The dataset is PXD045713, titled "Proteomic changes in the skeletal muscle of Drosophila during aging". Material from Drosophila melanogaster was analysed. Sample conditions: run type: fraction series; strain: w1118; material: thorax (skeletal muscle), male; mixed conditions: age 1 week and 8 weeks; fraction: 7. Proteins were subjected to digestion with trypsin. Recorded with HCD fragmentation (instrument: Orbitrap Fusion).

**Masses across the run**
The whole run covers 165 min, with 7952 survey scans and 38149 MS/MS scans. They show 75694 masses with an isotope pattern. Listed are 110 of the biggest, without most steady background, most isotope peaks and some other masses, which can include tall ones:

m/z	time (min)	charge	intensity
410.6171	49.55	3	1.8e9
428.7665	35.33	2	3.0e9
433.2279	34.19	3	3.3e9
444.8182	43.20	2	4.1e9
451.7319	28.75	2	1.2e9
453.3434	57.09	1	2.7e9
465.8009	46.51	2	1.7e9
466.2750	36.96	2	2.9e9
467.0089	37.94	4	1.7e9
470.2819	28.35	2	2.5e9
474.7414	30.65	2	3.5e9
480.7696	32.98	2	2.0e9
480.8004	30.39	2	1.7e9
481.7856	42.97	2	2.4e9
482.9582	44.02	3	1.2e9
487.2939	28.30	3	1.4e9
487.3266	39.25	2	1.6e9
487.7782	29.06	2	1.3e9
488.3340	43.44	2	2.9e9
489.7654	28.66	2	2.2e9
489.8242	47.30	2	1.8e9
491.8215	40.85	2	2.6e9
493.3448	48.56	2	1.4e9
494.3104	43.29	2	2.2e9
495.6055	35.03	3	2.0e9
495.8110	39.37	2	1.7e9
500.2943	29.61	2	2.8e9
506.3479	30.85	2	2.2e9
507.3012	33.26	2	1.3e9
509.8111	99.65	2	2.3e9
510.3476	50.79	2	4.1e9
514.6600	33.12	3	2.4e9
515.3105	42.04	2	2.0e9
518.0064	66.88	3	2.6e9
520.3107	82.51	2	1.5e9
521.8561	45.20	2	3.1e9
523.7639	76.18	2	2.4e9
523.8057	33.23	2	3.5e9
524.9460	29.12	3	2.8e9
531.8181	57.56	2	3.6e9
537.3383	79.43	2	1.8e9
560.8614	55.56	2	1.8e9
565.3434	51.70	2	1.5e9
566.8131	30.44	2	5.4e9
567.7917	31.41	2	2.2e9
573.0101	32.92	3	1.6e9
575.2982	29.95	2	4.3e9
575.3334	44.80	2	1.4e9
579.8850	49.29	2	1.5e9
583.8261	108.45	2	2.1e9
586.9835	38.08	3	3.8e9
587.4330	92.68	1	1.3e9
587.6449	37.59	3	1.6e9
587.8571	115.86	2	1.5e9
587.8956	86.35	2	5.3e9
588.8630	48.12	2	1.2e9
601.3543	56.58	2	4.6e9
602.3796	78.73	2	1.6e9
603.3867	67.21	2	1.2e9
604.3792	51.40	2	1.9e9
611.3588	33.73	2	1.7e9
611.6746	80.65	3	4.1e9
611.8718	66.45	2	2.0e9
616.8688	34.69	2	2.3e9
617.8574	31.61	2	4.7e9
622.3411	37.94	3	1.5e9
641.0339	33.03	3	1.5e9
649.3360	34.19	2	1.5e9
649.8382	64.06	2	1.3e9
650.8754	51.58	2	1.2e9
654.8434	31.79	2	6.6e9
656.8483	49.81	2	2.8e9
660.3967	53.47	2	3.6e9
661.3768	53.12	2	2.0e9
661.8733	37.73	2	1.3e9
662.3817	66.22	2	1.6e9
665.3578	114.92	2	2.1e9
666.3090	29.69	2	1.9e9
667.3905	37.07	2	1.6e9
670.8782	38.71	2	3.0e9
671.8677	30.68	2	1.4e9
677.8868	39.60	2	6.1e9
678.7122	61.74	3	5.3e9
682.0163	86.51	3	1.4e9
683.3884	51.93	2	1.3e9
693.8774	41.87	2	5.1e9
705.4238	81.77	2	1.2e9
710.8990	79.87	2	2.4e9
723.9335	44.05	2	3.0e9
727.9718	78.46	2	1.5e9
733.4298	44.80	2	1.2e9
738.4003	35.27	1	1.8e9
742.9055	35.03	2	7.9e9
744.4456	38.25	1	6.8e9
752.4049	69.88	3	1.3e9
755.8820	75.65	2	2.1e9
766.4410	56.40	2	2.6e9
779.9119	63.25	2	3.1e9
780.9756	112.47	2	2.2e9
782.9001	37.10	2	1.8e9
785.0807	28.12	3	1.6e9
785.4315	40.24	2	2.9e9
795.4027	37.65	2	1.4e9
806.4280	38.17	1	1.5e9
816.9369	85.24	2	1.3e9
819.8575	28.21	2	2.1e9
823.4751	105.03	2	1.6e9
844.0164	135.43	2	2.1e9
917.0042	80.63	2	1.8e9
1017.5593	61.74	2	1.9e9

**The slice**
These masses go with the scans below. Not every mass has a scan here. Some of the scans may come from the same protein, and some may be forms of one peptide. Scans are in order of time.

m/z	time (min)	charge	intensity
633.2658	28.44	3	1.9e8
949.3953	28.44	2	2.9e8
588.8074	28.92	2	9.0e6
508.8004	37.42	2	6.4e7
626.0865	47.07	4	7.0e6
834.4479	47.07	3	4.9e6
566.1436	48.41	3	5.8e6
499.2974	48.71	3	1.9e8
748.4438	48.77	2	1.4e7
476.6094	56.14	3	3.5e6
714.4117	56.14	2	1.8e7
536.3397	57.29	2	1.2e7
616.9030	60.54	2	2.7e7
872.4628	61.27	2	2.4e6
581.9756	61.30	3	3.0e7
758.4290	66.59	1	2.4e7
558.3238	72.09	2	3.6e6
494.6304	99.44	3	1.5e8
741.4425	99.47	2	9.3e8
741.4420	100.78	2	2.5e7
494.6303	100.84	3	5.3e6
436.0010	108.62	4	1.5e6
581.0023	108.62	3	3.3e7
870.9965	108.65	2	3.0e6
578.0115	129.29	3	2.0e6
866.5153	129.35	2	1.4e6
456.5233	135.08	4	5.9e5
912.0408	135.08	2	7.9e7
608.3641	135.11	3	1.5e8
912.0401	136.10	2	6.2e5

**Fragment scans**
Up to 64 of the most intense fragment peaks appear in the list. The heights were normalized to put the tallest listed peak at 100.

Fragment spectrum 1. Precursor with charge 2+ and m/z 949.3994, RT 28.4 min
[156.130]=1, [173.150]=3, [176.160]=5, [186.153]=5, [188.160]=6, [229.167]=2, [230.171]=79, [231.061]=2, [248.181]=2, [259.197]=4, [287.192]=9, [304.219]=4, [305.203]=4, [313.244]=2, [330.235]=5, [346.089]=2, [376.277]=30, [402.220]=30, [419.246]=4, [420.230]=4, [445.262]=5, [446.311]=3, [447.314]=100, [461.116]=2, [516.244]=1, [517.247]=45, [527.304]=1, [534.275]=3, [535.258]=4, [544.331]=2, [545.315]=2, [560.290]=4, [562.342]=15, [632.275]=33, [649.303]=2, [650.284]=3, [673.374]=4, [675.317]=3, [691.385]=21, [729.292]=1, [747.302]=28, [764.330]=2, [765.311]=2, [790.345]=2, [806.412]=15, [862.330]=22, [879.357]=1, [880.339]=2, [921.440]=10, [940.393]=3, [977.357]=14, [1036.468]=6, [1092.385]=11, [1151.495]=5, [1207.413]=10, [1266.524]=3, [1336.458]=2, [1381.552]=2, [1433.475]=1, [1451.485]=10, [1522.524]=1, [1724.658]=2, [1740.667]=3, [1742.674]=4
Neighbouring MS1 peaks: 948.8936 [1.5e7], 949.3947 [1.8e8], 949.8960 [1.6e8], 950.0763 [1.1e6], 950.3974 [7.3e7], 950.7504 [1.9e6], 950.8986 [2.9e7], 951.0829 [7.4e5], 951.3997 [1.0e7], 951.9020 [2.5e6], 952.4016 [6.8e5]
Interpretation: [+229.1629]-GDDDDDDDDEDAK[+229.1629] (99%)
Protein: RE64894p (CG9297, Q494H0)
Annotated peaks: intact tag = 230.171; DD internal = 231.061; a1 = 259.197; b1 = 287.192; DDD internal = 346.089; y1 = 376.277; b2 = 402.220; y2 = 447.314; DDDD internal = 461.116; b3 = 517.247; y3-18 = 544.331; y3-17 = 545.315; y3 = 562.342; b4 = 632.275; y4-18 = 673.374; y4 = 691.385; b5-18 = 729.292; b5 = 747.302; y5 = 806.412; b6 = 862.330; y6 = 921.440; precursor-18^2 = 940.393; b7 = 977.357; y7 = 1036.468; b8 = 1092.385; y8 = 1151.495; b9 = 1207.413; y9 = 1266.524; b10 = 1336.458; y10 = 1381.552; b11-18 = 1433.475; b11 = 1451.485; b12 = 1522.524

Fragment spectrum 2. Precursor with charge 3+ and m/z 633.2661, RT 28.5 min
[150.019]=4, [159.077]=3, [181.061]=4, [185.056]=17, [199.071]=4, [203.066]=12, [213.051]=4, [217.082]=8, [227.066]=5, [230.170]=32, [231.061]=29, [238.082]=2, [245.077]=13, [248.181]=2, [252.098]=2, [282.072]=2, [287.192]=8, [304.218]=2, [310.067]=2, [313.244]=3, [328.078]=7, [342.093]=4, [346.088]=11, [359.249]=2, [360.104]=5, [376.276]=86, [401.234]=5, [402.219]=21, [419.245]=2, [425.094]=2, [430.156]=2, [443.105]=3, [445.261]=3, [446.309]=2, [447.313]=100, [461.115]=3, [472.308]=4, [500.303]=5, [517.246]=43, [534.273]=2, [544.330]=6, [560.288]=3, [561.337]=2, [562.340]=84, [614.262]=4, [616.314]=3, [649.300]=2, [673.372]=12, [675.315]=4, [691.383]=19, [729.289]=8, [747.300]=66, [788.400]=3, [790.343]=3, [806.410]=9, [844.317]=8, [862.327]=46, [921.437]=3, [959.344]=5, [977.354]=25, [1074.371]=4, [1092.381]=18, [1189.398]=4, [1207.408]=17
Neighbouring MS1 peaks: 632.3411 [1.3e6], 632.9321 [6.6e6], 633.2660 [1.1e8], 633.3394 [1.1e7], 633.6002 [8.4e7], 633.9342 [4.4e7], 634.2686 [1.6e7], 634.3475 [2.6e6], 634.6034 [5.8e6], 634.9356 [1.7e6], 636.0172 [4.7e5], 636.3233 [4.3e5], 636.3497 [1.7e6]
The same neutral mass as scan 1, at another charge and at about the same time. Shared peaks include that scan's b8, b9, y1, y2, y3, y4, y5 and y6.
Interpretation: [+229.1629]-GDDDDDDDDEDAK[+229.1629] (99%)
Protein: RE64894p (CG9297, Q494H0)
Annotated peaks: DD-28 internal = 203.066; DE-28 internal = 217.082; DE-18 internal = 227.066; intact tag = 230.170; DD internal = 231.061; DE internal = 245.077; b1 = 287.192; DDE-18 internal = 342.093; DDD internal = 346.088; y1-17 = 359.249; DDE internal = 360.104; y1 = 376.276; b2 = 402.219; y2 = 447.313; DDDD internal = 461.115; b3 = 517.246; y3-18 = 544.330; y3 = 562.340; b4-18 = 614.262; y4-18 = 673.372; y4 = 691.383; b5-18 = 729.289; b5 = 747.300; y5-18 = 788.400; y5 = 806.410; b6-18 = 844.317; b6 = 862.327; y6 = 921.437; b7-18 = 959.344; b7 = 977.354; b8-18 = 1074.371; b8 = 1092.381; b9-18 = 1189.398; b9 = 1207.408

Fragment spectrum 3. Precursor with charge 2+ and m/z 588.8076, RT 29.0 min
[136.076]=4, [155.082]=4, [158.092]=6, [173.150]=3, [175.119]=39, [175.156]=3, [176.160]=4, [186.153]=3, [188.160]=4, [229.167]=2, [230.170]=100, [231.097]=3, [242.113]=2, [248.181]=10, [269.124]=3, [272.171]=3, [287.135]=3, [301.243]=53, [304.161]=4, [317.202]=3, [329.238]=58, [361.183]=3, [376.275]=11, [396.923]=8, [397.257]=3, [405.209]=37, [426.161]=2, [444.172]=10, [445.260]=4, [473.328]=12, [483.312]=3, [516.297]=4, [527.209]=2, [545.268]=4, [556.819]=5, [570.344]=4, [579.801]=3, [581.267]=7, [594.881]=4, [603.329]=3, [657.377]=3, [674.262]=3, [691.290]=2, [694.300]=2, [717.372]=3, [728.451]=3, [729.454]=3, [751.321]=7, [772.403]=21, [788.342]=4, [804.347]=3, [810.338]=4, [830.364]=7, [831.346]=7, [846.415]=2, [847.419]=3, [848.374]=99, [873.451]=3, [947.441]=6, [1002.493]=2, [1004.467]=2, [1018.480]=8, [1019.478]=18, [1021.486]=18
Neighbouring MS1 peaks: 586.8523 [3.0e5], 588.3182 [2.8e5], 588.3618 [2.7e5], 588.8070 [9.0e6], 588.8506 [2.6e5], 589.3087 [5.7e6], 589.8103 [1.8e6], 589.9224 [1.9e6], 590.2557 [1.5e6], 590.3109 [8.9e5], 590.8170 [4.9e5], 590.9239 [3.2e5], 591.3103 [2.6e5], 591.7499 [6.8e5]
Interpretation: [+229.1629]-VPGSSDTER (99%)
Protein: La-related protein 1 (larp, Q9VAW5)
Annotated peaks: PG internal = 155.082; y1-17 = 158.092; y1 = 175.119; intact tag = 230.170; TE internal = 231.097; PGS internal = 242.113; y2-17 = 287.135; a1 = 301.243; y2 = 304.161; b1 = 329.238; y3 = 405.209; PGSSD internal = 444.172; b3 = 483.312; b4 = 570.344; precursor-18^2 = 579.801; b5 = 657.377; y6 = 694.300; y7 = 751.321; b6 = 772.403; y8-18 = 830.364; y8-17 = 831.346; y8 = 848.374; b7 = 873.451; b8 = 1002.493

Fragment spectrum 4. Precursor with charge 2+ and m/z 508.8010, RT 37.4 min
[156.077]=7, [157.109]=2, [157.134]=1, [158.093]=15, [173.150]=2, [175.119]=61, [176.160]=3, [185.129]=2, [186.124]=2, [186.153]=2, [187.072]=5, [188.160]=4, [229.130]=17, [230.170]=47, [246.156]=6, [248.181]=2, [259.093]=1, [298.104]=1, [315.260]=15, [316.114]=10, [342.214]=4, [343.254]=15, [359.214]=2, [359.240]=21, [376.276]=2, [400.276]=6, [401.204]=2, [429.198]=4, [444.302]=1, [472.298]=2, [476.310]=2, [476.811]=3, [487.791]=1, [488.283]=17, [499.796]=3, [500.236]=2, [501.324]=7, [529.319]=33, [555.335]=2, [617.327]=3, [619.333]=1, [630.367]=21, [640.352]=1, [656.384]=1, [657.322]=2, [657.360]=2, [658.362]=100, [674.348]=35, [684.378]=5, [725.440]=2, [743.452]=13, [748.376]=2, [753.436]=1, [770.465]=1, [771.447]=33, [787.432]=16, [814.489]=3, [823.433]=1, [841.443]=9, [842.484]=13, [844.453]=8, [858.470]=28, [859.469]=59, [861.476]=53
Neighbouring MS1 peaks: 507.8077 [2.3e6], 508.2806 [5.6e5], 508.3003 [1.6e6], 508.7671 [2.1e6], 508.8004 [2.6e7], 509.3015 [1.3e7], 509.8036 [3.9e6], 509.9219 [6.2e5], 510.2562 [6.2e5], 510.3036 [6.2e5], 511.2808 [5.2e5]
Interpretation: [+229.1629]-IGEEIAR (99%)
Protein: ALG-2 interacting protein X (ALiX, Q9VB05)
Annotated peaks: y1-18 = 157.109; IA-28 internal = 157.134; y1-17 = 158.093; y1 = 175.119; IA internal = 185.129; GE internal = 187.072; y2-17 = 229.130; intact tag = 230.170; y2 = 246.156; EE internal = 259.093; GEE-18 internal = 298.104; a1 = 315.260; GEE internal = 316.114; y3-17 = 342.214; b1 = 343.254; y3 = 359.240; b2 = 400.276; GEEI internal = 429.198; y4 = 488.283; precursor-18^2 = 499.796; a3 = 501.324; b3 = 529.319; y5 = 617.327; a4 = 630.367; b4-18 = 640.352; y6-17 = 657.322; b4 = 658.362; y6 = 674.348; a5 = 743.452; b5-18 = 753.436; b5 = 771.447; a6 = 814.489; b6 = 842.484

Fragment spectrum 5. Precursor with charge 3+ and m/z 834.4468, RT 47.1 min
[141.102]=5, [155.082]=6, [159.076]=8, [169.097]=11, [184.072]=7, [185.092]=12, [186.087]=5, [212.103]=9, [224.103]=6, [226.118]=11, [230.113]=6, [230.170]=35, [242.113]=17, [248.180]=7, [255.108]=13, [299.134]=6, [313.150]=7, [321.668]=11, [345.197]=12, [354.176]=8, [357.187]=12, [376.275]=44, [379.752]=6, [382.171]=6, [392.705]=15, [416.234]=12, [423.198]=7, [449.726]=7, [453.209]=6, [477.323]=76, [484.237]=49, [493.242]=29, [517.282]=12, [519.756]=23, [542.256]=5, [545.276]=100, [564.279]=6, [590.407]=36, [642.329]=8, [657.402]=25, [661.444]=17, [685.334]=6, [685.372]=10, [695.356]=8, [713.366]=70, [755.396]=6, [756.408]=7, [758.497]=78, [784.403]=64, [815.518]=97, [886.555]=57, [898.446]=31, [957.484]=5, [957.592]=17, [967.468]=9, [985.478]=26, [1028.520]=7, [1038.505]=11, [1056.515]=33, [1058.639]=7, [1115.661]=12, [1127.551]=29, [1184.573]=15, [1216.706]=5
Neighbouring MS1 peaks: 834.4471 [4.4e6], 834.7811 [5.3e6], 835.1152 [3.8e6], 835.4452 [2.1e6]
Interpretation: [+229.1629]-DAEPAANSAAGTTGTAAGPALTK[+229.1629] (99%)
Protein: La-related protein 1 (larp, Q9VAW5)
Annotated peaks: PA-28 internal = 141.102; GP internal = 155.082; SA internal = 159.076; PA internal = 169.097; AN internal = 186.087; SAA-18 internal = 212.103; AGP internal = 226.118; SAA internal = 230.113; intact tag = 230.170; b1 = 345.197; PAAN internal = 354.176; y1 = 376.275; y5^2 = 379.752; b2 = 416.234; y2 = 477.323; a3 = 517.282; b3 = 545.276; y3 = 590.407; b4 = 642.329; y4 = 661.444; a5 = 685.372; b5-18 = 695.356; b5 = 713.366; a6 = 756.408; y5 = 758.497; b6 = 784.403; y6 = 815.518; y7 = 886.555; b7 = 898.446; a8 = 957.484; y8 = 957.592; b8-18 = 967.468; b8 = 985.478; a9 = 1028.520; b9-18 = 1038.505; b9 = 1056.515; y9 = 1058.639; y10 = 1115.661; b10 = 1127.551; b11 = 1184.573; y11 = 1216.706

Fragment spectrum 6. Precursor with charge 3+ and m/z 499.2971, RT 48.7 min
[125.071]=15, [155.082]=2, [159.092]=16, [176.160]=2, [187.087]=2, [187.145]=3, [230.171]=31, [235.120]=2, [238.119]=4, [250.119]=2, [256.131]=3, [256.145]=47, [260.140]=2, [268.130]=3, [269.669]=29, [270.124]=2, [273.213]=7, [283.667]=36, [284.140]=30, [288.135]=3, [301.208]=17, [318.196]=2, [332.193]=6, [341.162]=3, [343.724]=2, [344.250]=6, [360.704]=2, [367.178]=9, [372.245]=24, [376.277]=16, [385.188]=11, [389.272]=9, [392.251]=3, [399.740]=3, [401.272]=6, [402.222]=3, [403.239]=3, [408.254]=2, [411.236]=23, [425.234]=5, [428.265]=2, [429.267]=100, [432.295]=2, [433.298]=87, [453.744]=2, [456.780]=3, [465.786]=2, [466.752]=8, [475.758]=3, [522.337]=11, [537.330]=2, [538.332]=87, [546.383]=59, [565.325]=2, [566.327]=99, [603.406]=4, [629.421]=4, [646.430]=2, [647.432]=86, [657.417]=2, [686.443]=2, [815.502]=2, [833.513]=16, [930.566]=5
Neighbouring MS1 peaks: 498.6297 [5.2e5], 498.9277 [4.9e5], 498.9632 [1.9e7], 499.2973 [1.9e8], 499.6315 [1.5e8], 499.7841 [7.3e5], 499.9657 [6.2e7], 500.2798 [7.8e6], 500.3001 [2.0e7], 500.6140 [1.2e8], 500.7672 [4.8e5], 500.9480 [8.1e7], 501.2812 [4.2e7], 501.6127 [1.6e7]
Interpretation: [+229.1629]-AAGHPWTLGK[+229.1629] (99%)
Protein: oxaloacetate tautomerase (Q1EC44)
Annotated peaks: immonium W = 159.092; intact tag = 230.171; HP internal = 235.120; PW-28 internal = 256.145; WT-28 internal = 260.140; WT-18 internal = 270.124; a1 = 273.213; b4^2 = 283.667; PW internal = 284.140; WT internal = 288.135; b1 = 301.208; b5^2 = 332.193; a2 = 344.250; PWT-18 internal = 367.178; b2 = 372.245; y1 = 376.277; PWT internal = 385.188; a3 = 401.272; y5-18^2 = 408.254; b6^2 = 425.234; b3 = 429.267; y2 = 433.298; y6-18^2 = 456.780; y6^2 = 465.786; b7-18^2 = 466.752; b7^2 = 475.758; a4 = 538.332; y3 = 546.383; b4 = 566.327; y4-18 = 629.421; y4 = 647.432; y5-18 = 815.502; y5 = 833.513; y6 = 930.566

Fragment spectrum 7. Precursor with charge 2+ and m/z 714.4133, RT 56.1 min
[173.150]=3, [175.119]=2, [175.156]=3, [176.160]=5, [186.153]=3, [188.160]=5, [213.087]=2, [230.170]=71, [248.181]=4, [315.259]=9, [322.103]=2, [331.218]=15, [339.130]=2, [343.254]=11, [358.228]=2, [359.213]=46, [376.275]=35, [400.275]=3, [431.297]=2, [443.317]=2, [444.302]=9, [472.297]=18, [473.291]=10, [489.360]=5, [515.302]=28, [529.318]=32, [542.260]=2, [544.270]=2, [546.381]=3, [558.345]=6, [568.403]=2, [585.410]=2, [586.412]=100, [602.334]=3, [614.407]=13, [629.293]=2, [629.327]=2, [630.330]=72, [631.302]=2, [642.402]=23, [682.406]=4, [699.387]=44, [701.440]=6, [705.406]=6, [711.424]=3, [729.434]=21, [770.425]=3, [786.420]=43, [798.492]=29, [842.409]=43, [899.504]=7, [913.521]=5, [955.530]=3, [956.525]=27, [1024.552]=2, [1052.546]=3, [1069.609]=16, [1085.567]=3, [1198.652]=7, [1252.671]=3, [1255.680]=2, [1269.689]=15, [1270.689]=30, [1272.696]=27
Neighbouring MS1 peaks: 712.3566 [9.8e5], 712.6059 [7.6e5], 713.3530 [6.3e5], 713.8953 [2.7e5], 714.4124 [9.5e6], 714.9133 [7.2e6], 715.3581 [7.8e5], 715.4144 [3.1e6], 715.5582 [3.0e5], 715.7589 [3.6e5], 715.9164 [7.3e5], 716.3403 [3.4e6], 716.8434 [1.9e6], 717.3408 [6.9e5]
Interpretation: [+229.1629]-LGDDPDPIK[+229.1629] (99%)
Protein: Golgi-localized, gamma-adaptin ear containing, ARF binding protein (Gga, Q9W329)
Annotated peaks: intact tag = 230.170; a1 = 315.259; b1 = 343.254; y1 = 376.275; b2 = 400.275; y2 = 489.360; b3 = 515.302; y3-18 = 568.403; y3 = 586.412; a4 = 602.334; b4 = 630.330; y4 = 701.440; precursor-18^2 = 705.406; y5 = 798.492; b6 = 842.409; y6 = 913.521; a8 = 1024.552; b8 = 1052.546; y8 = 1085.567

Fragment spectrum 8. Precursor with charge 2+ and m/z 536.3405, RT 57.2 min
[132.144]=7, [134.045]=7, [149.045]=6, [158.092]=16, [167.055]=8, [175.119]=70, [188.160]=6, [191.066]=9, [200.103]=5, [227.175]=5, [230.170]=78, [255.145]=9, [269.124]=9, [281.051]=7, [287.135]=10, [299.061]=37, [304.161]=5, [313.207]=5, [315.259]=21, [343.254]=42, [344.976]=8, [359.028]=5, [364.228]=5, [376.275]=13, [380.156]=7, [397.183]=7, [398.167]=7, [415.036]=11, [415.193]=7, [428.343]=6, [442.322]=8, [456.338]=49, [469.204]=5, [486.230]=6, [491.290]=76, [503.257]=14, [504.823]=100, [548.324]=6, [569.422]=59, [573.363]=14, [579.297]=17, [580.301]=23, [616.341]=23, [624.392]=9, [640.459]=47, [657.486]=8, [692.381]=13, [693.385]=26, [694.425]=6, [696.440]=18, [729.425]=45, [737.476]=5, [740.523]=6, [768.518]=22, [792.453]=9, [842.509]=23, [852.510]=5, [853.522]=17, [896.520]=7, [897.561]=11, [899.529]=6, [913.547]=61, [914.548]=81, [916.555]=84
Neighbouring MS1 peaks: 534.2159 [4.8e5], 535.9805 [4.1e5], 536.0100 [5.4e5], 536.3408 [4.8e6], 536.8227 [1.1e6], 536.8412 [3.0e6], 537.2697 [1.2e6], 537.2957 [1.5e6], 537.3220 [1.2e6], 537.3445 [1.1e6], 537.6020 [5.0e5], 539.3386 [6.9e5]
Interpretation: [+229.1629]-LLLAQER (99%)
Protein: RE64894p (CG9297, Q494H0)
Annotated peaks: y1-17 = 158.092; y1 = 175.119; intact tag = 230.170; y2-17 = 287.135; y2 = 304.161; a1 = 315.259; b1 = 343.254; y3-17 = 415.193; a2 = 428.343; b2 = 456.338; y4-17 = 486.230; y4 = 503.257; b3 = 569.422; y5 = 616.341; b4 = 640.459; y6 = 729.425; a5 = 740.523; b5 = 768.518; b6 = 897.561

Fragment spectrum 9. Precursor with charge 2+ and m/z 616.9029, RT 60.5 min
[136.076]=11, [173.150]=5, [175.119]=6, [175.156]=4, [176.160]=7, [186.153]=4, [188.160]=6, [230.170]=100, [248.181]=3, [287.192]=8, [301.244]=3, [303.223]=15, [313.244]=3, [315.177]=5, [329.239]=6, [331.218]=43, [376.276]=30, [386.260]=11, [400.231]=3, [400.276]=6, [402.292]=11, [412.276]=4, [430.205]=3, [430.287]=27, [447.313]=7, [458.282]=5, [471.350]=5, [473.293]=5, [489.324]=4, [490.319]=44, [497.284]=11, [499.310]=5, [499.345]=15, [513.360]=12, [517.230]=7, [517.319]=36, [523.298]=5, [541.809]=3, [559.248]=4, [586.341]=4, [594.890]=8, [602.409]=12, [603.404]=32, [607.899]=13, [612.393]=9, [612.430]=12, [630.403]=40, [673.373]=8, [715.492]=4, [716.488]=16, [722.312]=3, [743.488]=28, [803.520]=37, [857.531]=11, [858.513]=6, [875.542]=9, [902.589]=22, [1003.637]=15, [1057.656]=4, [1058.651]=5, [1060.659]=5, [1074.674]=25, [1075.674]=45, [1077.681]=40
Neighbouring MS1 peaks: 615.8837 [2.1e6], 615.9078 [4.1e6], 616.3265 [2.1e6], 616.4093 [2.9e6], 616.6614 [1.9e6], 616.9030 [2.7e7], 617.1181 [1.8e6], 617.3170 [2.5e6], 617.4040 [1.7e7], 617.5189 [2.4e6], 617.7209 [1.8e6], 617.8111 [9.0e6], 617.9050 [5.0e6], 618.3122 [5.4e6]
Interpretation: [+229.1629]-TVSLINK[+229.1629] (75%); or [+229.1629]-TVSILNK[+229.1629] (20%)
Protein: Hermes, isoform A (hrm, Q7JWI7)
Annotated peaks (top candidate): intact tag = 230.170; a1 = 303.223; b1 = 331.218; y1 = 376.276; a2 = 402.292; b2-18 = 412.276; b2 = 430.287; y2-17 = 473.293; a3 = 489.324; y2 = 490.319; b3-18 = 499.310; b3 = 517.319; a4 = 602.409; y3 = 603.404; precursor-18^2 = 607.899; b4-18 = 612.393; b4 = 630.403; a5 = 715.492; y4 = 716.488; b5 = 743.488; y5 = 803.520; b6 = 857.531; y6 = 902.589

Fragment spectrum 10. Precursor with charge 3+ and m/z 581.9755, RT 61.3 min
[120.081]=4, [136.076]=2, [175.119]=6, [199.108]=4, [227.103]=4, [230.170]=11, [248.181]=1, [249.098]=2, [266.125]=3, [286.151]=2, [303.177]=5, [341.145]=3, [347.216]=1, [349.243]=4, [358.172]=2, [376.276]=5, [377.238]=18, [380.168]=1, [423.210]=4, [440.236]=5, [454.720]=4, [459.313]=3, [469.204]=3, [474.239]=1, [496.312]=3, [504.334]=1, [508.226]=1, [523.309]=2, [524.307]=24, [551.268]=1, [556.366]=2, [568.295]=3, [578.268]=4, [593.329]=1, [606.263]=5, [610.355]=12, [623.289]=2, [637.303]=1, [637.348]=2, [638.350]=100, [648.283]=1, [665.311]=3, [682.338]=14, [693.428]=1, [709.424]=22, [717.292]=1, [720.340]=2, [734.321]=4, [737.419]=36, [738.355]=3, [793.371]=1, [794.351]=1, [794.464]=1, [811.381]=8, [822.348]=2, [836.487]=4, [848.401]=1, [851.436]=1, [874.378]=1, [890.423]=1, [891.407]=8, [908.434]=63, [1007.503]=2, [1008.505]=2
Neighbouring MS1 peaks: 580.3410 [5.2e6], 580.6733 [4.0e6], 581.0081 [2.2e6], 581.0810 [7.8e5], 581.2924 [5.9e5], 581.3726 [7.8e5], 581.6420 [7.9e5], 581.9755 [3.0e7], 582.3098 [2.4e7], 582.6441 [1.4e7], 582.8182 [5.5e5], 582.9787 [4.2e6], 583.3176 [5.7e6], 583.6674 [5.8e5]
Interpretation: [+229.1629]-FFNVVPENQHQR (99%)
Protein: Large ribosomal subunit protein bL27m (mRpL27-RA, B5RJ05)
Annotated peaks: immonium F = 120.081; y1 = 175.119; PE-28 internal = 199.108; PE internal = 227.103; intact tag = 230.170; QH internal = 266.125; y2-17 = 286.151; y2 = 303.177; PEN internal = 341.145; a1 = 349.243; b1 = 377.238; NQH internal = 380.168; y3-17 = 423.210; y3 = 440.236; y7^2 = 454.720; PENQ internal = 469.204; a2 = 496.312; NQHQ internal = 508.226; b2 = 524.307; y4-17 = 551.268; y4 = 568.295; PENQH internal = 606.263; a3 = 610.355; b3 = 638.350; y5-17 = 665.311; y5 = 682.338; a4 = 709.424; PENQHQ internal = 734.321; b4 = 737.419; y6-18 = 793.371; y6-17 = 794.351; y6 = 811.381; b5 = 836.487; y7-18 = 890.423; y7-17 = 891.407; y7 = 908.434; y8 = 1007.503; y8 iso1 = 1008.505

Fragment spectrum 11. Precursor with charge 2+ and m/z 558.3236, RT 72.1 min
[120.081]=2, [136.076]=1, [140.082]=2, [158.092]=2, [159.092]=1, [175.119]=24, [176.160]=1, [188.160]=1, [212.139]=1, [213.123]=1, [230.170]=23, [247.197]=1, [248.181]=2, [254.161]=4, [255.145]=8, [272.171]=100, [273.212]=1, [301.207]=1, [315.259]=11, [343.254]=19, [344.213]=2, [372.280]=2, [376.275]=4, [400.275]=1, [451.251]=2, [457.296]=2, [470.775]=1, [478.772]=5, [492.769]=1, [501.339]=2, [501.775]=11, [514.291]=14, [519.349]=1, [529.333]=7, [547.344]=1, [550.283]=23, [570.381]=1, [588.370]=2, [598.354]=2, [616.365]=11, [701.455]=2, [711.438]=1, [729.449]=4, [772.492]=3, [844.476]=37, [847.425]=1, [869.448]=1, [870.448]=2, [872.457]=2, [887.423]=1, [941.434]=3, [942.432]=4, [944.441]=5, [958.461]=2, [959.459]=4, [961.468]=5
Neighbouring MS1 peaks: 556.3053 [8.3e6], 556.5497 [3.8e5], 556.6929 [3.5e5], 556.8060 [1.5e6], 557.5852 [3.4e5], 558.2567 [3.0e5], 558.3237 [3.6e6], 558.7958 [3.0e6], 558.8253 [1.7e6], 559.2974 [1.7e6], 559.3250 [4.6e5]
Interpretation: [+229.1629]-IWSIDPR (95%)
Protein: Phenoloxidase-activating factor 2 (Sph35, Q86PE8)
Annotated peaks: y1-17 = 158.092; immonium W = 159.092; y1 = 175.119; intact tag = 230.170; y2-18 = 254.161; y2-17 = 255.145; y2 = 272.171; a1 = 315.259; b1 = 343.254; a2 = 501.339; b2 = 529.333; a3 = 588.370; b3-18 = 598.354; b3 = 616.365; a4 = 701.455; b4-18 = 711.438; b4 = 729.449; b5 = 844.476

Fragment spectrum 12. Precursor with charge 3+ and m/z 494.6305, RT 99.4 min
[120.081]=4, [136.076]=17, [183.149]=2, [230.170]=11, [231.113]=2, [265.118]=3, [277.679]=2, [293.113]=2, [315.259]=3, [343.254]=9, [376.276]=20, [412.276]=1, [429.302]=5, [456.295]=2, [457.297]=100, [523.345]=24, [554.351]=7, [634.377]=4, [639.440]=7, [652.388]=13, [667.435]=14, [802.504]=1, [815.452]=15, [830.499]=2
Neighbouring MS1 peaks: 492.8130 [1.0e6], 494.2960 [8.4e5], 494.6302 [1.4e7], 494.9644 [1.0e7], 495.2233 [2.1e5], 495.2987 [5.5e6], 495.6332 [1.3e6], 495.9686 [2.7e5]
Interpretation: [+229.1629]-LNPLYEFK[+229.1629] (99%)
Protein: RE64894p (CG9297, Q494H0)
Annotated peaks: immonium F = 120.081; immonium Y = 136.076; intact tag = 230.170; YE-28 internal = 265.118; YE internal = 293.113; a1 = 315.259; b1 = 343.254; y1 = 376.276; a2 = 429.302; b2 = 457.297; y2 = 523.345; b3 = 554.351; y3-18 = 634.377; a4 = 639.440; y3 = 652.388; b4 = 667.435; a5 = 802.504; y4 = 815.452; b5 = 830.499

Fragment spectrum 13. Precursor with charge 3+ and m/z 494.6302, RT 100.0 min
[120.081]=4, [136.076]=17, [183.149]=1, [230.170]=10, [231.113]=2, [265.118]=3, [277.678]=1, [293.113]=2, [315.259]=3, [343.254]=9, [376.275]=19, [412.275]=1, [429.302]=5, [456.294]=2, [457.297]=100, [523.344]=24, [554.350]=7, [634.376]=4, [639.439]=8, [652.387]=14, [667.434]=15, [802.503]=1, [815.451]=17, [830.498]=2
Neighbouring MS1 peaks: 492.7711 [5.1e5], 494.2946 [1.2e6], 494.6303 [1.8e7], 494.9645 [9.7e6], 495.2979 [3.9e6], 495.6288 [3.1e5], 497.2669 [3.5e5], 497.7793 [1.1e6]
The same precursor as scan 12. Recurring here: scan 12's b2, b3, b4, b5, y1, y2, y3 and y4.
Interpretation: [+229.1629]-LNPLYEFK[+229.1629] (99%)
Protein: RE64894p (CG9297, Q494H0)
Annotated peaks: immonium F = 120.081; immonium Y = 136.076; intact tag = 230.170; YE-28 internal = 265.118; YE internal = 293.113; a1 = 315.259; b1 = 343.254; y1 = 376.275; a2 = 429.302; b2 = 457.297; y2 = 523.344; b3 = 554.350; y3-18 = 634.376; a4 = 639.439; y3 = 652.387; b4 = 667.434; a5 = 802.503; y4 = 815.451; b5 = 830.498

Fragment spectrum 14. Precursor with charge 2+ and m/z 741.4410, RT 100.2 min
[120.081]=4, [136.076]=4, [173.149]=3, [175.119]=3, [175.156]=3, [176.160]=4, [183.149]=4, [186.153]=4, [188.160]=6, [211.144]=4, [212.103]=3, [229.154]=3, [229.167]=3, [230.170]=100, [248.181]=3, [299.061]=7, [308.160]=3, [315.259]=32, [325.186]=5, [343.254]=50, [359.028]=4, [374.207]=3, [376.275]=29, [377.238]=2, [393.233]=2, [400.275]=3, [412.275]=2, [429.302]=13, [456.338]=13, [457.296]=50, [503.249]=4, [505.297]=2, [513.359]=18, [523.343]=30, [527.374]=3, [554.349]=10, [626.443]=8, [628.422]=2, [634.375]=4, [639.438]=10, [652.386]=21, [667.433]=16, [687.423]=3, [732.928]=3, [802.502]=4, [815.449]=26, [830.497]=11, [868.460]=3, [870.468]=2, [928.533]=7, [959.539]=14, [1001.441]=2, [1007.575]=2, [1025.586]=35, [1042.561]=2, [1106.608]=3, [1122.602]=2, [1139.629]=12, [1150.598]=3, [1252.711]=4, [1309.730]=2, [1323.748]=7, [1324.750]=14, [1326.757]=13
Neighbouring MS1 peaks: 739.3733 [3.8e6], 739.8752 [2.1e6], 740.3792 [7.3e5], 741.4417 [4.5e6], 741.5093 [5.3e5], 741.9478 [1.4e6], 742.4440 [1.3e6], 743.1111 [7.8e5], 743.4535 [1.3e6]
Same neutral mass as scan 13, in a different charge state and at about the same time. Shared peaks include that scan's b2, b3, b4, b5, y1, y2, y3 and y4.
Interpretation: [+229.1629]-LNPLYEFK[+229.1629] (99%)
Protein: RE64894p (CG9297, Q494H0)
Annotated peaks: immonium F = 120.081; immonium Y = 136.076; PL-28 internal = 183.149; PL internal = 211.144; NP internal = 212.103; intact tag = 230.170; a1 = 315.259; NPL internal = 325.186; b1 = 343.254; PLY internal = 374.207; y1 = 376.275; a2 = 429.302; b2 = 457.296; PLYE internal = 503.249; y2 = 523.343; b3 = 554.349; y3-18 = 634.375; a4 = 639.438; y3 = 652.386; b4 = 667.433; precursor-17^2 = 732.928; a5 = 802.502; y4 = 815.449; b5 = 830.497; y5 = 928.533; b6 = 959.539; y6-18 = 1007.575; y6 = 1025.586; b7 = 1106.608; y7-17 = 1122.602; y7 = 1139.629

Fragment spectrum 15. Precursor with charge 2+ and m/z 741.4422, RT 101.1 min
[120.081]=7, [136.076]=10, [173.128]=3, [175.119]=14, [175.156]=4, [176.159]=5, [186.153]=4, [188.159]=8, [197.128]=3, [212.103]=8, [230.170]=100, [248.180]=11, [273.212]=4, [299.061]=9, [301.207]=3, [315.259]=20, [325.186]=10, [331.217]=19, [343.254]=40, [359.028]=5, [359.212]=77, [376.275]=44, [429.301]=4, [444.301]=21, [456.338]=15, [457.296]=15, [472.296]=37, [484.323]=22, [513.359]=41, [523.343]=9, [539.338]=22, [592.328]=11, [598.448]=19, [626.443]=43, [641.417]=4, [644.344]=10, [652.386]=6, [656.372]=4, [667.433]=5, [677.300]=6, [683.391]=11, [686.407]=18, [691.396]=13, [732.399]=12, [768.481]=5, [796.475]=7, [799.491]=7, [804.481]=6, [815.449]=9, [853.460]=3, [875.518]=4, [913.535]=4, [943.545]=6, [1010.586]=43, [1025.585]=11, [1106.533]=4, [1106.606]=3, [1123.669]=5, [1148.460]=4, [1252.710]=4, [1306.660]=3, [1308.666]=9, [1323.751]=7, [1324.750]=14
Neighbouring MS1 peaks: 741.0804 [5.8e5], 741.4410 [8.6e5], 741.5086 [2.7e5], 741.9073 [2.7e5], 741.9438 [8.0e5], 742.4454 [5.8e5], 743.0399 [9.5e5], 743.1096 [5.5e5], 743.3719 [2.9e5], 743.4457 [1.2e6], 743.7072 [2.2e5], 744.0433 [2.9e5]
The same neutral mass as scan 12, in a different charge state, but 2 min later. Recurring here: that scan's b1, b2, b4, y1, y2, y3 and y4.
Interpretation: [+229.1629]-LNPLYEFK[+229.1629] (99%)
Protein: RE64894p (CG9297, Q494H0)
Annotated peaks: immonium F = 120.081; immonium Y = 136.076; intact tag = 230.170; a1 = 315.259; b1 = 343.254; y1 = 376.275; a2 = 429.301; b2 = 457.296; y2 = 523.343; y3 = 652.386; b4 = 667.433; y4 = 815.449; y6 = 1025.585; b7 = 1106.606

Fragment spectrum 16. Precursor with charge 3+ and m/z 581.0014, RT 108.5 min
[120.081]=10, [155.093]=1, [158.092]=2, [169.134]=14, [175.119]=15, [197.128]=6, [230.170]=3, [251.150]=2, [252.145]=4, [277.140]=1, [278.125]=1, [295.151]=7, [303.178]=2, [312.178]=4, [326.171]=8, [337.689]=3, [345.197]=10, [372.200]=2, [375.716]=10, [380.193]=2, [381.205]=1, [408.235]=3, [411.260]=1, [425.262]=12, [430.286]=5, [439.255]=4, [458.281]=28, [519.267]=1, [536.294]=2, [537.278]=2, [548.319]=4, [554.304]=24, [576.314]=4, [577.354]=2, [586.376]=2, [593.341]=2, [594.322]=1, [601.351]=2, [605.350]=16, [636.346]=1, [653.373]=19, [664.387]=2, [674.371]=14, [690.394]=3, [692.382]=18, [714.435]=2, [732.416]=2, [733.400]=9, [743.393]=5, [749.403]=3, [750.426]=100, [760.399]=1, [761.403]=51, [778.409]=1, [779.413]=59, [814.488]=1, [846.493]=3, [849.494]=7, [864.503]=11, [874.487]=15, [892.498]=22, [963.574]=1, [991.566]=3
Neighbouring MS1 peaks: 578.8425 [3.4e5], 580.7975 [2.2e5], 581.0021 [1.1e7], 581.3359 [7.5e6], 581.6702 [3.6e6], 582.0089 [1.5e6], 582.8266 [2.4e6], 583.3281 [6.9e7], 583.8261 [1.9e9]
Interpretation: [+229.1629]-DIFSSLVPVELHR (99%)
Protein: ALG-2 interacting protein X (ALiX, Q9VB05)
Annotated peaks: immonium F = 120.081; y1-17 = 158.092; VP-28 internal = 169.134; y1 = 175.119; VP internal = 197.128; intact tag = 230.170; LH internal = 251.150; y2-17 = 295.151; y2 = 312.178; PVE internal = 326.171; b1 = 345.197; y6^2 = 375.716; ELH internal = 380.193; y3-17 = 408.235; y3 = 425.262; a2 = 430.286; PVEL internal = 439.255; b2 = 458.281; y4-18 = 536.294; y4-17 = 537.278; y4 = 554.304; PVELH internal = 576.314; a3 = 577.354; b3 = 605.350; y5-17 = 636.346; y5 = 653.373; a4 = 664.387; b4-18 = 674.371; y12-17^2 = 690.394; b4 = 692.382; y6-18 = 732.416; y6-17 = 733.400; y6 = 750.426; b5-18 = 761.403; b5 = 779.413; y7 = 849.494; a6 = 864.503; b6-18 = 874.487; b6 = 892.498; a7 = 963.574; b7 = 991.566

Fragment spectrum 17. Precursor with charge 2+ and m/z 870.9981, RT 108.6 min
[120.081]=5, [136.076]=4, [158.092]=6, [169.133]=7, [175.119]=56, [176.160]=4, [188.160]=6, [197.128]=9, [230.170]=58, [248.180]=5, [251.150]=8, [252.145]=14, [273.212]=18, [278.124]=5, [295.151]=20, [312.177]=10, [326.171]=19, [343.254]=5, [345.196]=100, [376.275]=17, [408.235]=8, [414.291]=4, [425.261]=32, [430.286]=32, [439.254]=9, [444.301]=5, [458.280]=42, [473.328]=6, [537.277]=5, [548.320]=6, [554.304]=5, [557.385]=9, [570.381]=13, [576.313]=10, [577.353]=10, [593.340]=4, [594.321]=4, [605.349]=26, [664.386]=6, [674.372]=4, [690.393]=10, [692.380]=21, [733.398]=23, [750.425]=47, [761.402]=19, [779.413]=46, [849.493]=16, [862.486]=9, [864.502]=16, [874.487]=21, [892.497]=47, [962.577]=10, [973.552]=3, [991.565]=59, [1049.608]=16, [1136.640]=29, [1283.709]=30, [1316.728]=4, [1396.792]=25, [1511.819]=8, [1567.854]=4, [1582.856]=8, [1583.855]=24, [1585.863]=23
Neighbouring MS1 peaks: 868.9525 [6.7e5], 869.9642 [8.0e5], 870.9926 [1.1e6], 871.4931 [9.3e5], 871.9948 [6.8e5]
Same neutral mass as scan 16, at another charge and at about the same time. Recurring here: scan 16's b6, b7, y1, y2, y3, y4, y6 and y7.
Interpretation: [+229.1629]-DIFSSLVPVELHR (99%)
Protein: ALG-2 interacting protein X (ALiX, Q9VB05)
Annotated peaks: immonium F = 120.081; y1-17 = 158.092; VP-28 internal = 169.133; y1 = 175.119; VP internal = 197.128; intact tag = 230.170; LH internal = 251.150; y2-17 = 295.151; y2 = 312.177; PVE internal = 326.171; b1 = 345.196; y3-17 = 408.235; y3 = 425.261; a2 = 430.286; PVEL internal = 439.254; b2 = 458.280; y4-17 = 537.277; y4 = 554.304; PVELH internal = 576.313; a3 = 577.353; b3 = 605.349; a4 = 664.386; b4-18 = 674.372; y12-17^2 = 690.393; b4 = 692.380; y6-17 = 733.398; y6 = 750.425; b5-18 = 761.402; b5 = 779.413; y7 = 849.493; precursor-17^2 = 862.486; a6 = 864.502; b6-18 = 874.487; b6 = 892.497; y8 = 962.577; b7-18 = 973.552; b7 = 991.565; y9 = 1049.608; y10 = 1136.640; y11 = 1283.709; b10 = 1316.728; y12 = 1396.792

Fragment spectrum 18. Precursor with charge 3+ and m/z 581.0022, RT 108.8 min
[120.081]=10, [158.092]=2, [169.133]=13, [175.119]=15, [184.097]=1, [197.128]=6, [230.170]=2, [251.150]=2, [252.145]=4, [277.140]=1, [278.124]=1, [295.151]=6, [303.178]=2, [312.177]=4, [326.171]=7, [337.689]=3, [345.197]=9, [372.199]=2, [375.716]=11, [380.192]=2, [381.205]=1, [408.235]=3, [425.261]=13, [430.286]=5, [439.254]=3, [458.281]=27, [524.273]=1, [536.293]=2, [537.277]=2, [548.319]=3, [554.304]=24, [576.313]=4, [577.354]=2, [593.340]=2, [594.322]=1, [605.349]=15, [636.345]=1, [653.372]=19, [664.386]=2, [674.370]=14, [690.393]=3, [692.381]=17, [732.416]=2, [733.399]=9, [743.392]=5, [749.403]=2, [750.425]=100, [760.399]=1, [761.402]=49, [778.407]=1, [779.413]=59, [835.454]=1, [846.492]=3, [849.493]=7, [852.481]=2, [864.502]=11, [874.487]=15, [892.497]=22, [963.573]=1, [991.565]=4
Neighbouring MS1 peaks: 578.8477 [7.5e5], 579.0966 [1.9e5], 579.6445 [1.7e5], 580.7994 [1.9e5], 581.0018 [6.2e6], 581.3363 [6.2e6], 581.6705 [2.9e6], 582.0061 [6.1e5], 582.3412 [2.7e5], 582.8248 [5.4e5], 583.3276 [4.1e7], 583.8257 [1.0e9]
Same precursor as scan 16 and at about the same time. The peaks in common include that scan's y1, y2, y3, y4, y5, y6, y6^2 and y7.
Interpretation: [+229.1629]-DIFSSLVPVELHR (99%)
Protein: ALG-2 interacting protein X (ALiX, Q9VB05)
Annotated peaks: immonium F = 120.081; y1-17 = 158.092; VP-28 internal = 169.133; y1 = 175.119; VP internal = 197.128; intact tag = 230.170; LH internal = 251.150; y2-17 = 295.151; y2 = 312.177; PVE internal = 326.171; b1 = 345.197; y6^2 = 375.716; ELH internal = 380.192; y3-17 = 408.235; y3 = 425.261; a2 = 430.286; PVEL internal = 439.254; b2 = 458.281; y4-18 = 536.293; y4-17 = 537.277; y4 = 554.304; PVELH internal = 576.313; a3 = 577.354; b3 = 605.349; y5-17 = 636.345; y5 = 653.372; a4 = 664.386; b4-18 = 674.370; y12-17^2 = 690.393; b4 = 692.381; y6-18 = 732.416; y6-17 = 733.399; y6 = 750.425; b5-18 = 761.402; b5 = 779.413; y7 = 849.493; a6 = 864.502; b6-18 = 874.487; b6 = 892.497; a7 = 963.573; b7 = 991.565

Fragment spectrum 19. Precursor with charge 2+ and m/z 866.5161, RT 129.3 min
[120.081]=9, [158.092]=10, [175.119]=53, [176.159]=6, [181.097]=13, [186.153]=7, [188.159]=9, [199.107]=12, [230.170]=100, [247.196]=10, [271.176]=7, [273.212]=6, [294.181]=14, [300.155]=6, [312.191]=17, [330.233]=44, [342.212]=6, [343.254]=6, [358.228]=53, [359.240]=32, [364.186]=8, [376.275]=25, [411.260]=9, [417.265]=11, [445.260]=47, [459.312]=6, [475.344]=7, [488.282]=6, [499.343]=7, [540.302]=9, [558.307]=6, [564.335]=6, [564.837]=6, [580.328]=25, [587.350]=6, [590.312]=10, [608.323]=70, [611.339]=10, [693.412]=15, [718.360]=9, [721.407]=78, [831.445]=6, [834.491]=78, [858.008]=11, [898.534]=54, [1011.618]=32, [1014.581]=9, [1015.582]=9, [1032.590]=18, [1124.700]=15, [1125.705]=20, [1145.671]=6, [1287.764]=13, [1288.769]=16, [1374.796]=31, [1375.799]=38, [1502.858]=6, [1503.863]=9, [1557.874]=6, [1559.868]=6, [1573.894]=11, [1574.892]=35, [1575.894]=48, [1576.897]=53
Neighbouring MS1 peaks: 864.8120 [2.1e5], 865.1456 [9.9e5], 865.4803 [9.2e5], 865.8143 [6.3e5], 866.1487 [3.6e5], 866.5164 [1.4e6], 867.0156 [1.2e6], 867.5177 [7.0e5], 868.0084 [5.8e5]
Interpretation: [+229.1629]-QSYILPTIVEALR (99%)
Protein: ER membrane protein complex subunit 1 (EMC1, Q9VHY6)
Annotated peaks: y1-17 = 158.092; y1 = 175.119; PT-18 internal = 181.097; PT internal = 199.107; intact tag = 230.170; y2-17 = 271.176; LPT-18 internal = 294.181; VEA internal = 300.155; LPT internal = 312.191; a1 = 330.233; y3-17 = 342.212; b1 = 358.228; y3 = 359.240; SYI internal = 364.186; PTIV internal = 411.260; a2 = 417.265; b2 = 445.260; y4 = 488.282; PTIVE internal = 540.302; a3 = 580.328; y5 = 587.350; b3-18 = 590.312; b3 = 608.323; PTIVEA internal = 611.339; a4 = 693.412; b4 = 721.407; b5 = 834.491; y8 = 898.534; y9 = 1011.618; b7-18 = 1014.581; b7-18 iso1 = 1015.582; b7 = 1032.590; y10 = 1124.700; y10 iso1 = 1125.705; b8 = 1145.671; y11 = 1287.764; y11 iso1 = 1288.769; y12 = 1374.796; y12 iso1 = 1375.799

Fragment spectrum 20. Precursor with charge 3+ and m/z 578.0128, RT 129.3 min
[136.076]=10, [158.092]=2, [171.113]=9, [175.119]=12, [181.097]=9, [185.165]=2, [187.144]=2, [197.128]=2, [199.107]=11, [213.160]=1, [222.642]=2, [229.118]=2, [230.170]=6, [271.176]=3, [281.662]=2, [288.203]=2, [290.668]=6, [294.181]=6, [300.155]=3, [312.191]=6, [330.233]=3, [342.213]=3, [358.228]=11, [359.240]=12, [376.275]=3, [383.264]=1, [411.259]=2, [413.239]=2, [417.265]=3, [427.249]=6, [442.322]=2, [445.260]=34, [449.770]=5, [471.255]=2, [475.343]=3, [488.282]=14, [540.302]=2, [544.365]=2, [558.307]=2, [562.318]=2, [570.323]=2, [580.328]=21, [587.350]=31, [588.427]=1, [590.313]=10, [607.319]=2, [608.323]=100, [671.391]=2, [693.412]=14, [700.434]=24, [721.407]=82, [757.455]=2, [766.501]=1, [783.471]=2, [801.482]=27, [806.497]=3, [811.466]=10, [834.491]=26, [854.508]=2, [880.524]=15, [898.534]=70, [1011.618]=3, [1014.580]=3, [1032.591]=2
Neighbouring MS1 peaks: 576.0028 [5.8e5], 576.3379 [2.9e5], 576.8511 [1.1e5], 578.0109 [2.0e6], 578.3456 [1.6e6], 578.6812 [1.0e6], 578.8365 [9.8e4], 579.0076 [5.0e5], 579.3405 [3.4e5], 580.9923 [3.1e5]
The same neutral mass as scan 19, at another charge and at about the same time. The peaks in common include that scan's b5, b7, y1, y3, y4, y5, y8 and y9.
Interpretation: [+229.1629]-QSYILPTIVEALR (99%)
Protein: ER membrane protein complex subunit 1 (EMC1, Q9VHY6)
Annotated peaks: immonium Y = 136.076; y1-17 = 158.092; PT-28 internal = 171.113; y1 = 175.119; PT-18 internal = 181.097; IV-28 internal = 185.165; PT internal = 199.107; IV internal = 213.160; VE internal = 229.118; intact tag = 230.170; y2-17 = 271.176; y2 = 288.203; y5^2 = 294.181; VEA internal = 300.155; LPT internal = 312.191; a1 = 330.233; y3-17 = 342.213; b1 = 358.228; y3 = 359.240; PTIV internal = 411.259; IVEA internal = 413.239; a2 = 417.265; b2-18 = 427.249; b2 = 445.260; y8^2 = 449.770; y4-17 = 471.255; y4 = 488.282; PTIVE internal = 540.302; y5-17 = 570.323; a3 = 580.328; y5 = 587.350; b3-18 = 590.313; b3 = 608.323; a4 = 693.412; y6 = 700.434; b4 = 721.407; y7-18 = 783.471; y7 = 801.482; a5 = 806.497; b5 = 834.491; y8-18 = 880.524; y8 = 898.534; y9 = 1011.618; b7-18 = 1014.580; b7 = 1032.591

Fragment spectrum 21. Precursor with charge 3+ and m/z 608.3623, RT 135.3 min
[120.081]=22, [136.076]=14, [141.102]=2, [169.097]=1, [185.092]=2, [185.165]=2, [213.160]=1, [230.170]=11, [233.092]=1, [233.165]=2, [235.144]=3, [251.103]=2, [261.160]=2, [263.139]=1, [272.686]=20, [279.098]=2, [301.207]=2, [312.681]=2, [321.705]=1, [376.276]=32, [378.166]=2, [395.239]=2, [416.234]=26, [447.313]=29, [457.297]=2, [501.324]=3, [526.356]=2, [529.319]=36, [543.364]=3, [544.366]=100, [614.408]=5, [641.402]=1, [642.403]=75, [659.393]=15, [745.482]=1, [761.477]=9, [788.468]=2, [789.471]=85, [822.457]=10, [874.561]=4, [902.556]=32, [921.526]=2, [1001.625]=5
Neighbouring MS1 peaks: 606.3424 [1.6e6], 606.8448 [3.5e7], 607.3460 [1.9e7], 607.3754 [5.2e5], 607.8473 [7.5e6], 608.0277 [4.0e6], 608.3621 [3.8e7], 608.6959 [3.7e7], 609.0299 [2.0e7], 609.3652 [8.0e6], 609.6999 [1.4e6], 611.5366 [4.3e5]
Interpretation: [+229.1629]-ADIIFLVYDPAK[+229.1629] (99%)
Protein: RE64894p (CG9297, Q494H0)
Annotated peaks: immonium F = 120.081; immonium Y = 136.076; PA-28 internal = 141.102; PA internal = 169.097; LV-28 internal = 185.165; LV internal = 213.160; intact tag = 230.170; IF-28 internal = 233.165; VY-28 internal = 235.144; YD-28 internal = 251.103; IF internal = 261.160; VY internal = 263.139; y3^2 = 272.686; YD internal = 279.098; b1 = 301.207; y1 = 376.276; VYD internal = 378.166; b2 = 416.234; y2 = 447.313; a3 = 501.324; y3-18 = 526.356; b3 = 529.319; y3 = 544.366; a4 = 614.408; b4 = 642.403; y4 = 659.393; a5 = 761.477; b5 = 789.471; y5 = 822.457; a6 = 874.561; b6 = 902.556; y6 = 921.526; b7 = 1001.625

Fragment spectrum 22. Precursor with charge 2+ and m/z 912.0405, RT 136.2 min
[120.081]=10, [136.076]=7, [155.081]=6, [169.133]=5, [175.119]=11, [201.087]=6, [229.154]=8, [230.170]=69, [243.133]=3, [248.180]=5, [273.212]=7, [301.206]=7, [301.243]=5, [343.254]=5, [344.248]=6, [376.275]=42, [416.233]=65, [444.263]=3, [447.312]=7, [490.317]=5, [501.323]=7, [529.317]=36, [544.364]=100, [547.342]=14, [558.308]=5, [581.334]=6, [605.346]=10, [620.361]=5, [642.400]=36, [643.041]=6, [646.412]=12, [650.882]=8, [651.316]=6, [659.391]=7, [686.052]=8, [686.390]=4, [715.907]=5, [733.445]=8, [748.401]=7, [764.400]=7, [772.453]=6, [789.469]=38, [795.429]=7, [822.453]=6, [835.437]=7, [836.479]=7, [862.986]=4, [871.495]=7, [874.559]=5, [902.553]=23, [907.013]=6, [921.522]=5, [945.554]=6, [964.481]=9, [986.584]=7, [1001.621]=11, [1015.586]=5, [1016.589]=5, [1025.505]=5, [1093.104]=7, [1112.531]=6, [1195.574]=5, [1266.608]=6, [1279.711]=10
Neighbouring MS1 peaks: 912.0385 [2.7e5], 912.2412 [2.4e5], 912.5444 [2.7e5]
Same neutral mass as scan 21, in a different charge state. Shared peaks include that scan's b6, b7, y1, y2, y3, y4, y5 and y6.
Interpretation: [+229.1629]-ADIIFLVYDPAK[+229.1629] (99%)
Protein: RE64894p (CG9297, Q494H0)
Annotated peaks: immonium F = 120.081; immonium Y = 136.076; intact tag = 230.170; a1 = 273.212; b1 = 301.206; y1 = 376.275; b2 = 416.233; y2 = 447.312; a3 = 501.323; b3 = 529.317; y3 = 544.364; b4 = 642.400; y4 = 659.391; b5 = 789.469; y5 = 822.453; a6 = 874.559; b6 = 902.553; y6 = 921.522; b7 = 1001.621; y7-18 = 1016.589; b9 = 1279.711

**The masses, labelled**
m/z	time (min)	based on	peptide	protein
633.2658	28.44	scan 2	[+229.1629]-GDDDDDDDDEDAK[+229.1629]	RE64894p (Q494H0)
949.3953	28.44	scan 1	[+229.1629]-GDDDDDDDDEDAK[+229.1629]	RE64894p (Q494H0)
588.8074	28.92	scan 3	[+229.1629]-VPGSSDTER	larp
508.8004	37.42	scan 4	[+229.1629]-IGEEIAR	ALiX
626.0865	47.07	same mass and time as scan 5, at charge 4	[+229.1629]-DAEPAANSAAGTTGTAAGPALTK[+229.1629]	larp
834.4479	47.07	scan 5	[+229.1629]-DAEPAANSAAGTTGTAAGPALTK[+229.1629]	larp
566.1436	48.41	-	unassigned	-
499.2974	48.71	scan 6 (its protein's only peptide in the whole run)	[+229.1629]-AAGHPWTLGK[+229.1629]	oxaloacetate tautomerase (Q1EC44) (rests on one peptide)
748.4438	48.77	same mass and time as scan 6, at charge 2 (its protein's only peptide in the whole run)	[+229.1629]-AAGHPWTLGK[+229.1629]	oxaloacetate tautomerase (Q1EC44) (rests on one peptide)
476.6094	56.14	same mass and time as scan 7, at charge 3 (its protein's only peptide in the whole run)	[+229.1629]-LGDDPDPIK[+229.1629]	Gga (rests on one peptide)
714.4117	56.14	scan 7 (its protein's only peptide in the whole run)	[+229.1629]-LGDDPDPIK[+229.1629]	Gga (rests on one peptide)
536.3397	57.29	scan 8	[+229.1629]-LLLAQER	RE64894p (Q494H0)
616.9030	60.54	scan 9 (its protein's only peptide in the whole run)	[+229.1629]-TVSLINK[+229.1629] (I or L uncertain)	hrm (rests on one peptide)
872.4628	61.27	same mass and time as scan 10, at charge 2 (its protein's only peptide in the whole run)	[+229.1629]-FFNVVPENQHQR	mRpL27-RA (rests on one peptide)
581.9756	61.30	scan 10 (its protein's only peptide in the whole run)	[+229.1629]-FFNVVPENQHQR	mRpL27-RA (rests on one peptide)
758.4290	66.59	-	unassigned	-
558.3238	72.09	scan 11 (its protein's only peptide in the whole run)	[+229.1629]-IWSIDPR	Sph35 (rests on one peptide)
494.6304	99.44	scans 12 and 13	[+229.1629]-LNPLYEFK[+229.1629]	RE64894p (Q494H0)
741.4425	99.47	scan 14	[+229.1629]-LNPLYEFK[+229.1629]	RE64894p (Q494H0)
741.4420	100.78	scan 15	[+229.1629]-LNPLYEFK[+229.1629]	RE64894p (Q494H0)
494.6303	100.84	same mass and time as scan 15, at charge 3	[+229.1629]-LNPLYEFK[+229.1629]	RE64894p (Q494H0)
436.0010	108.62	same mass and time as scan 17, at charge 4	[+229.1629]-DIFSSLVPVELHR	ALiX
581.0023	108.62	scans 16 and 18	[+229.1629]-DIFSSLVPVELHR	ALiX
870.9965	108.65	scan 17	[+229.1629]-DIFSSLVPVELHR	ALiX
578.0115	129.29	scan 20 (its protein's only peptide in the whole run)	[+229.1629]-QSYILPTIVEALR	EMC1 (rests on one peptide)
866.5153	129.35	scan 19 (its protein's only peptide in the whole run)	[+229.1629]-QSYILPTIVEALR	EMC1 (rests on one peptide)
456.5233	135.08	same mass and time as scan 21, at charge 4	[+229.1629]-ADIIFLVYDPAK[+229.1629]	RE64894p (Q494H0)
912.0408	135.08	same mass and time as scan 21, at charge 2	[+229.1629]-ADIIFLVYDPAK[+229.1629]	RE64894p (Q494H0)
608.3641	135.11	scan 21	[+229.1629]-ADIIFLVYDPAK[+229.1629]	RE64894p (Q494H0)
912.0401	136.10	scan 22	[+229.1629]-ADIIFLVYDPAK[+229.1629]	RE64894p (Q494H0)

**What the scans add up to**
- Scans 1, 2, 8, 12, 13, 14, 15, 21 and 22: 4 peptides of RE64894p (CG9297, Q494H0). These scans cover residues 65-77, 673-684, 761-767 and 862-869 of its 930 residues.
- Scans 3 and 5: 2 peptides of La-related protein 1 (larp, Q9VAW5). These scans cover residues 162-170 and 508-530 of its 1673 residues.
- Scans 4, 16, 17 and 18: 2 peptides of ALG-2 interacting protein X (ALiX, Q9VB05). These scans cover residues 272-278 and 355-367 of its 836 residues.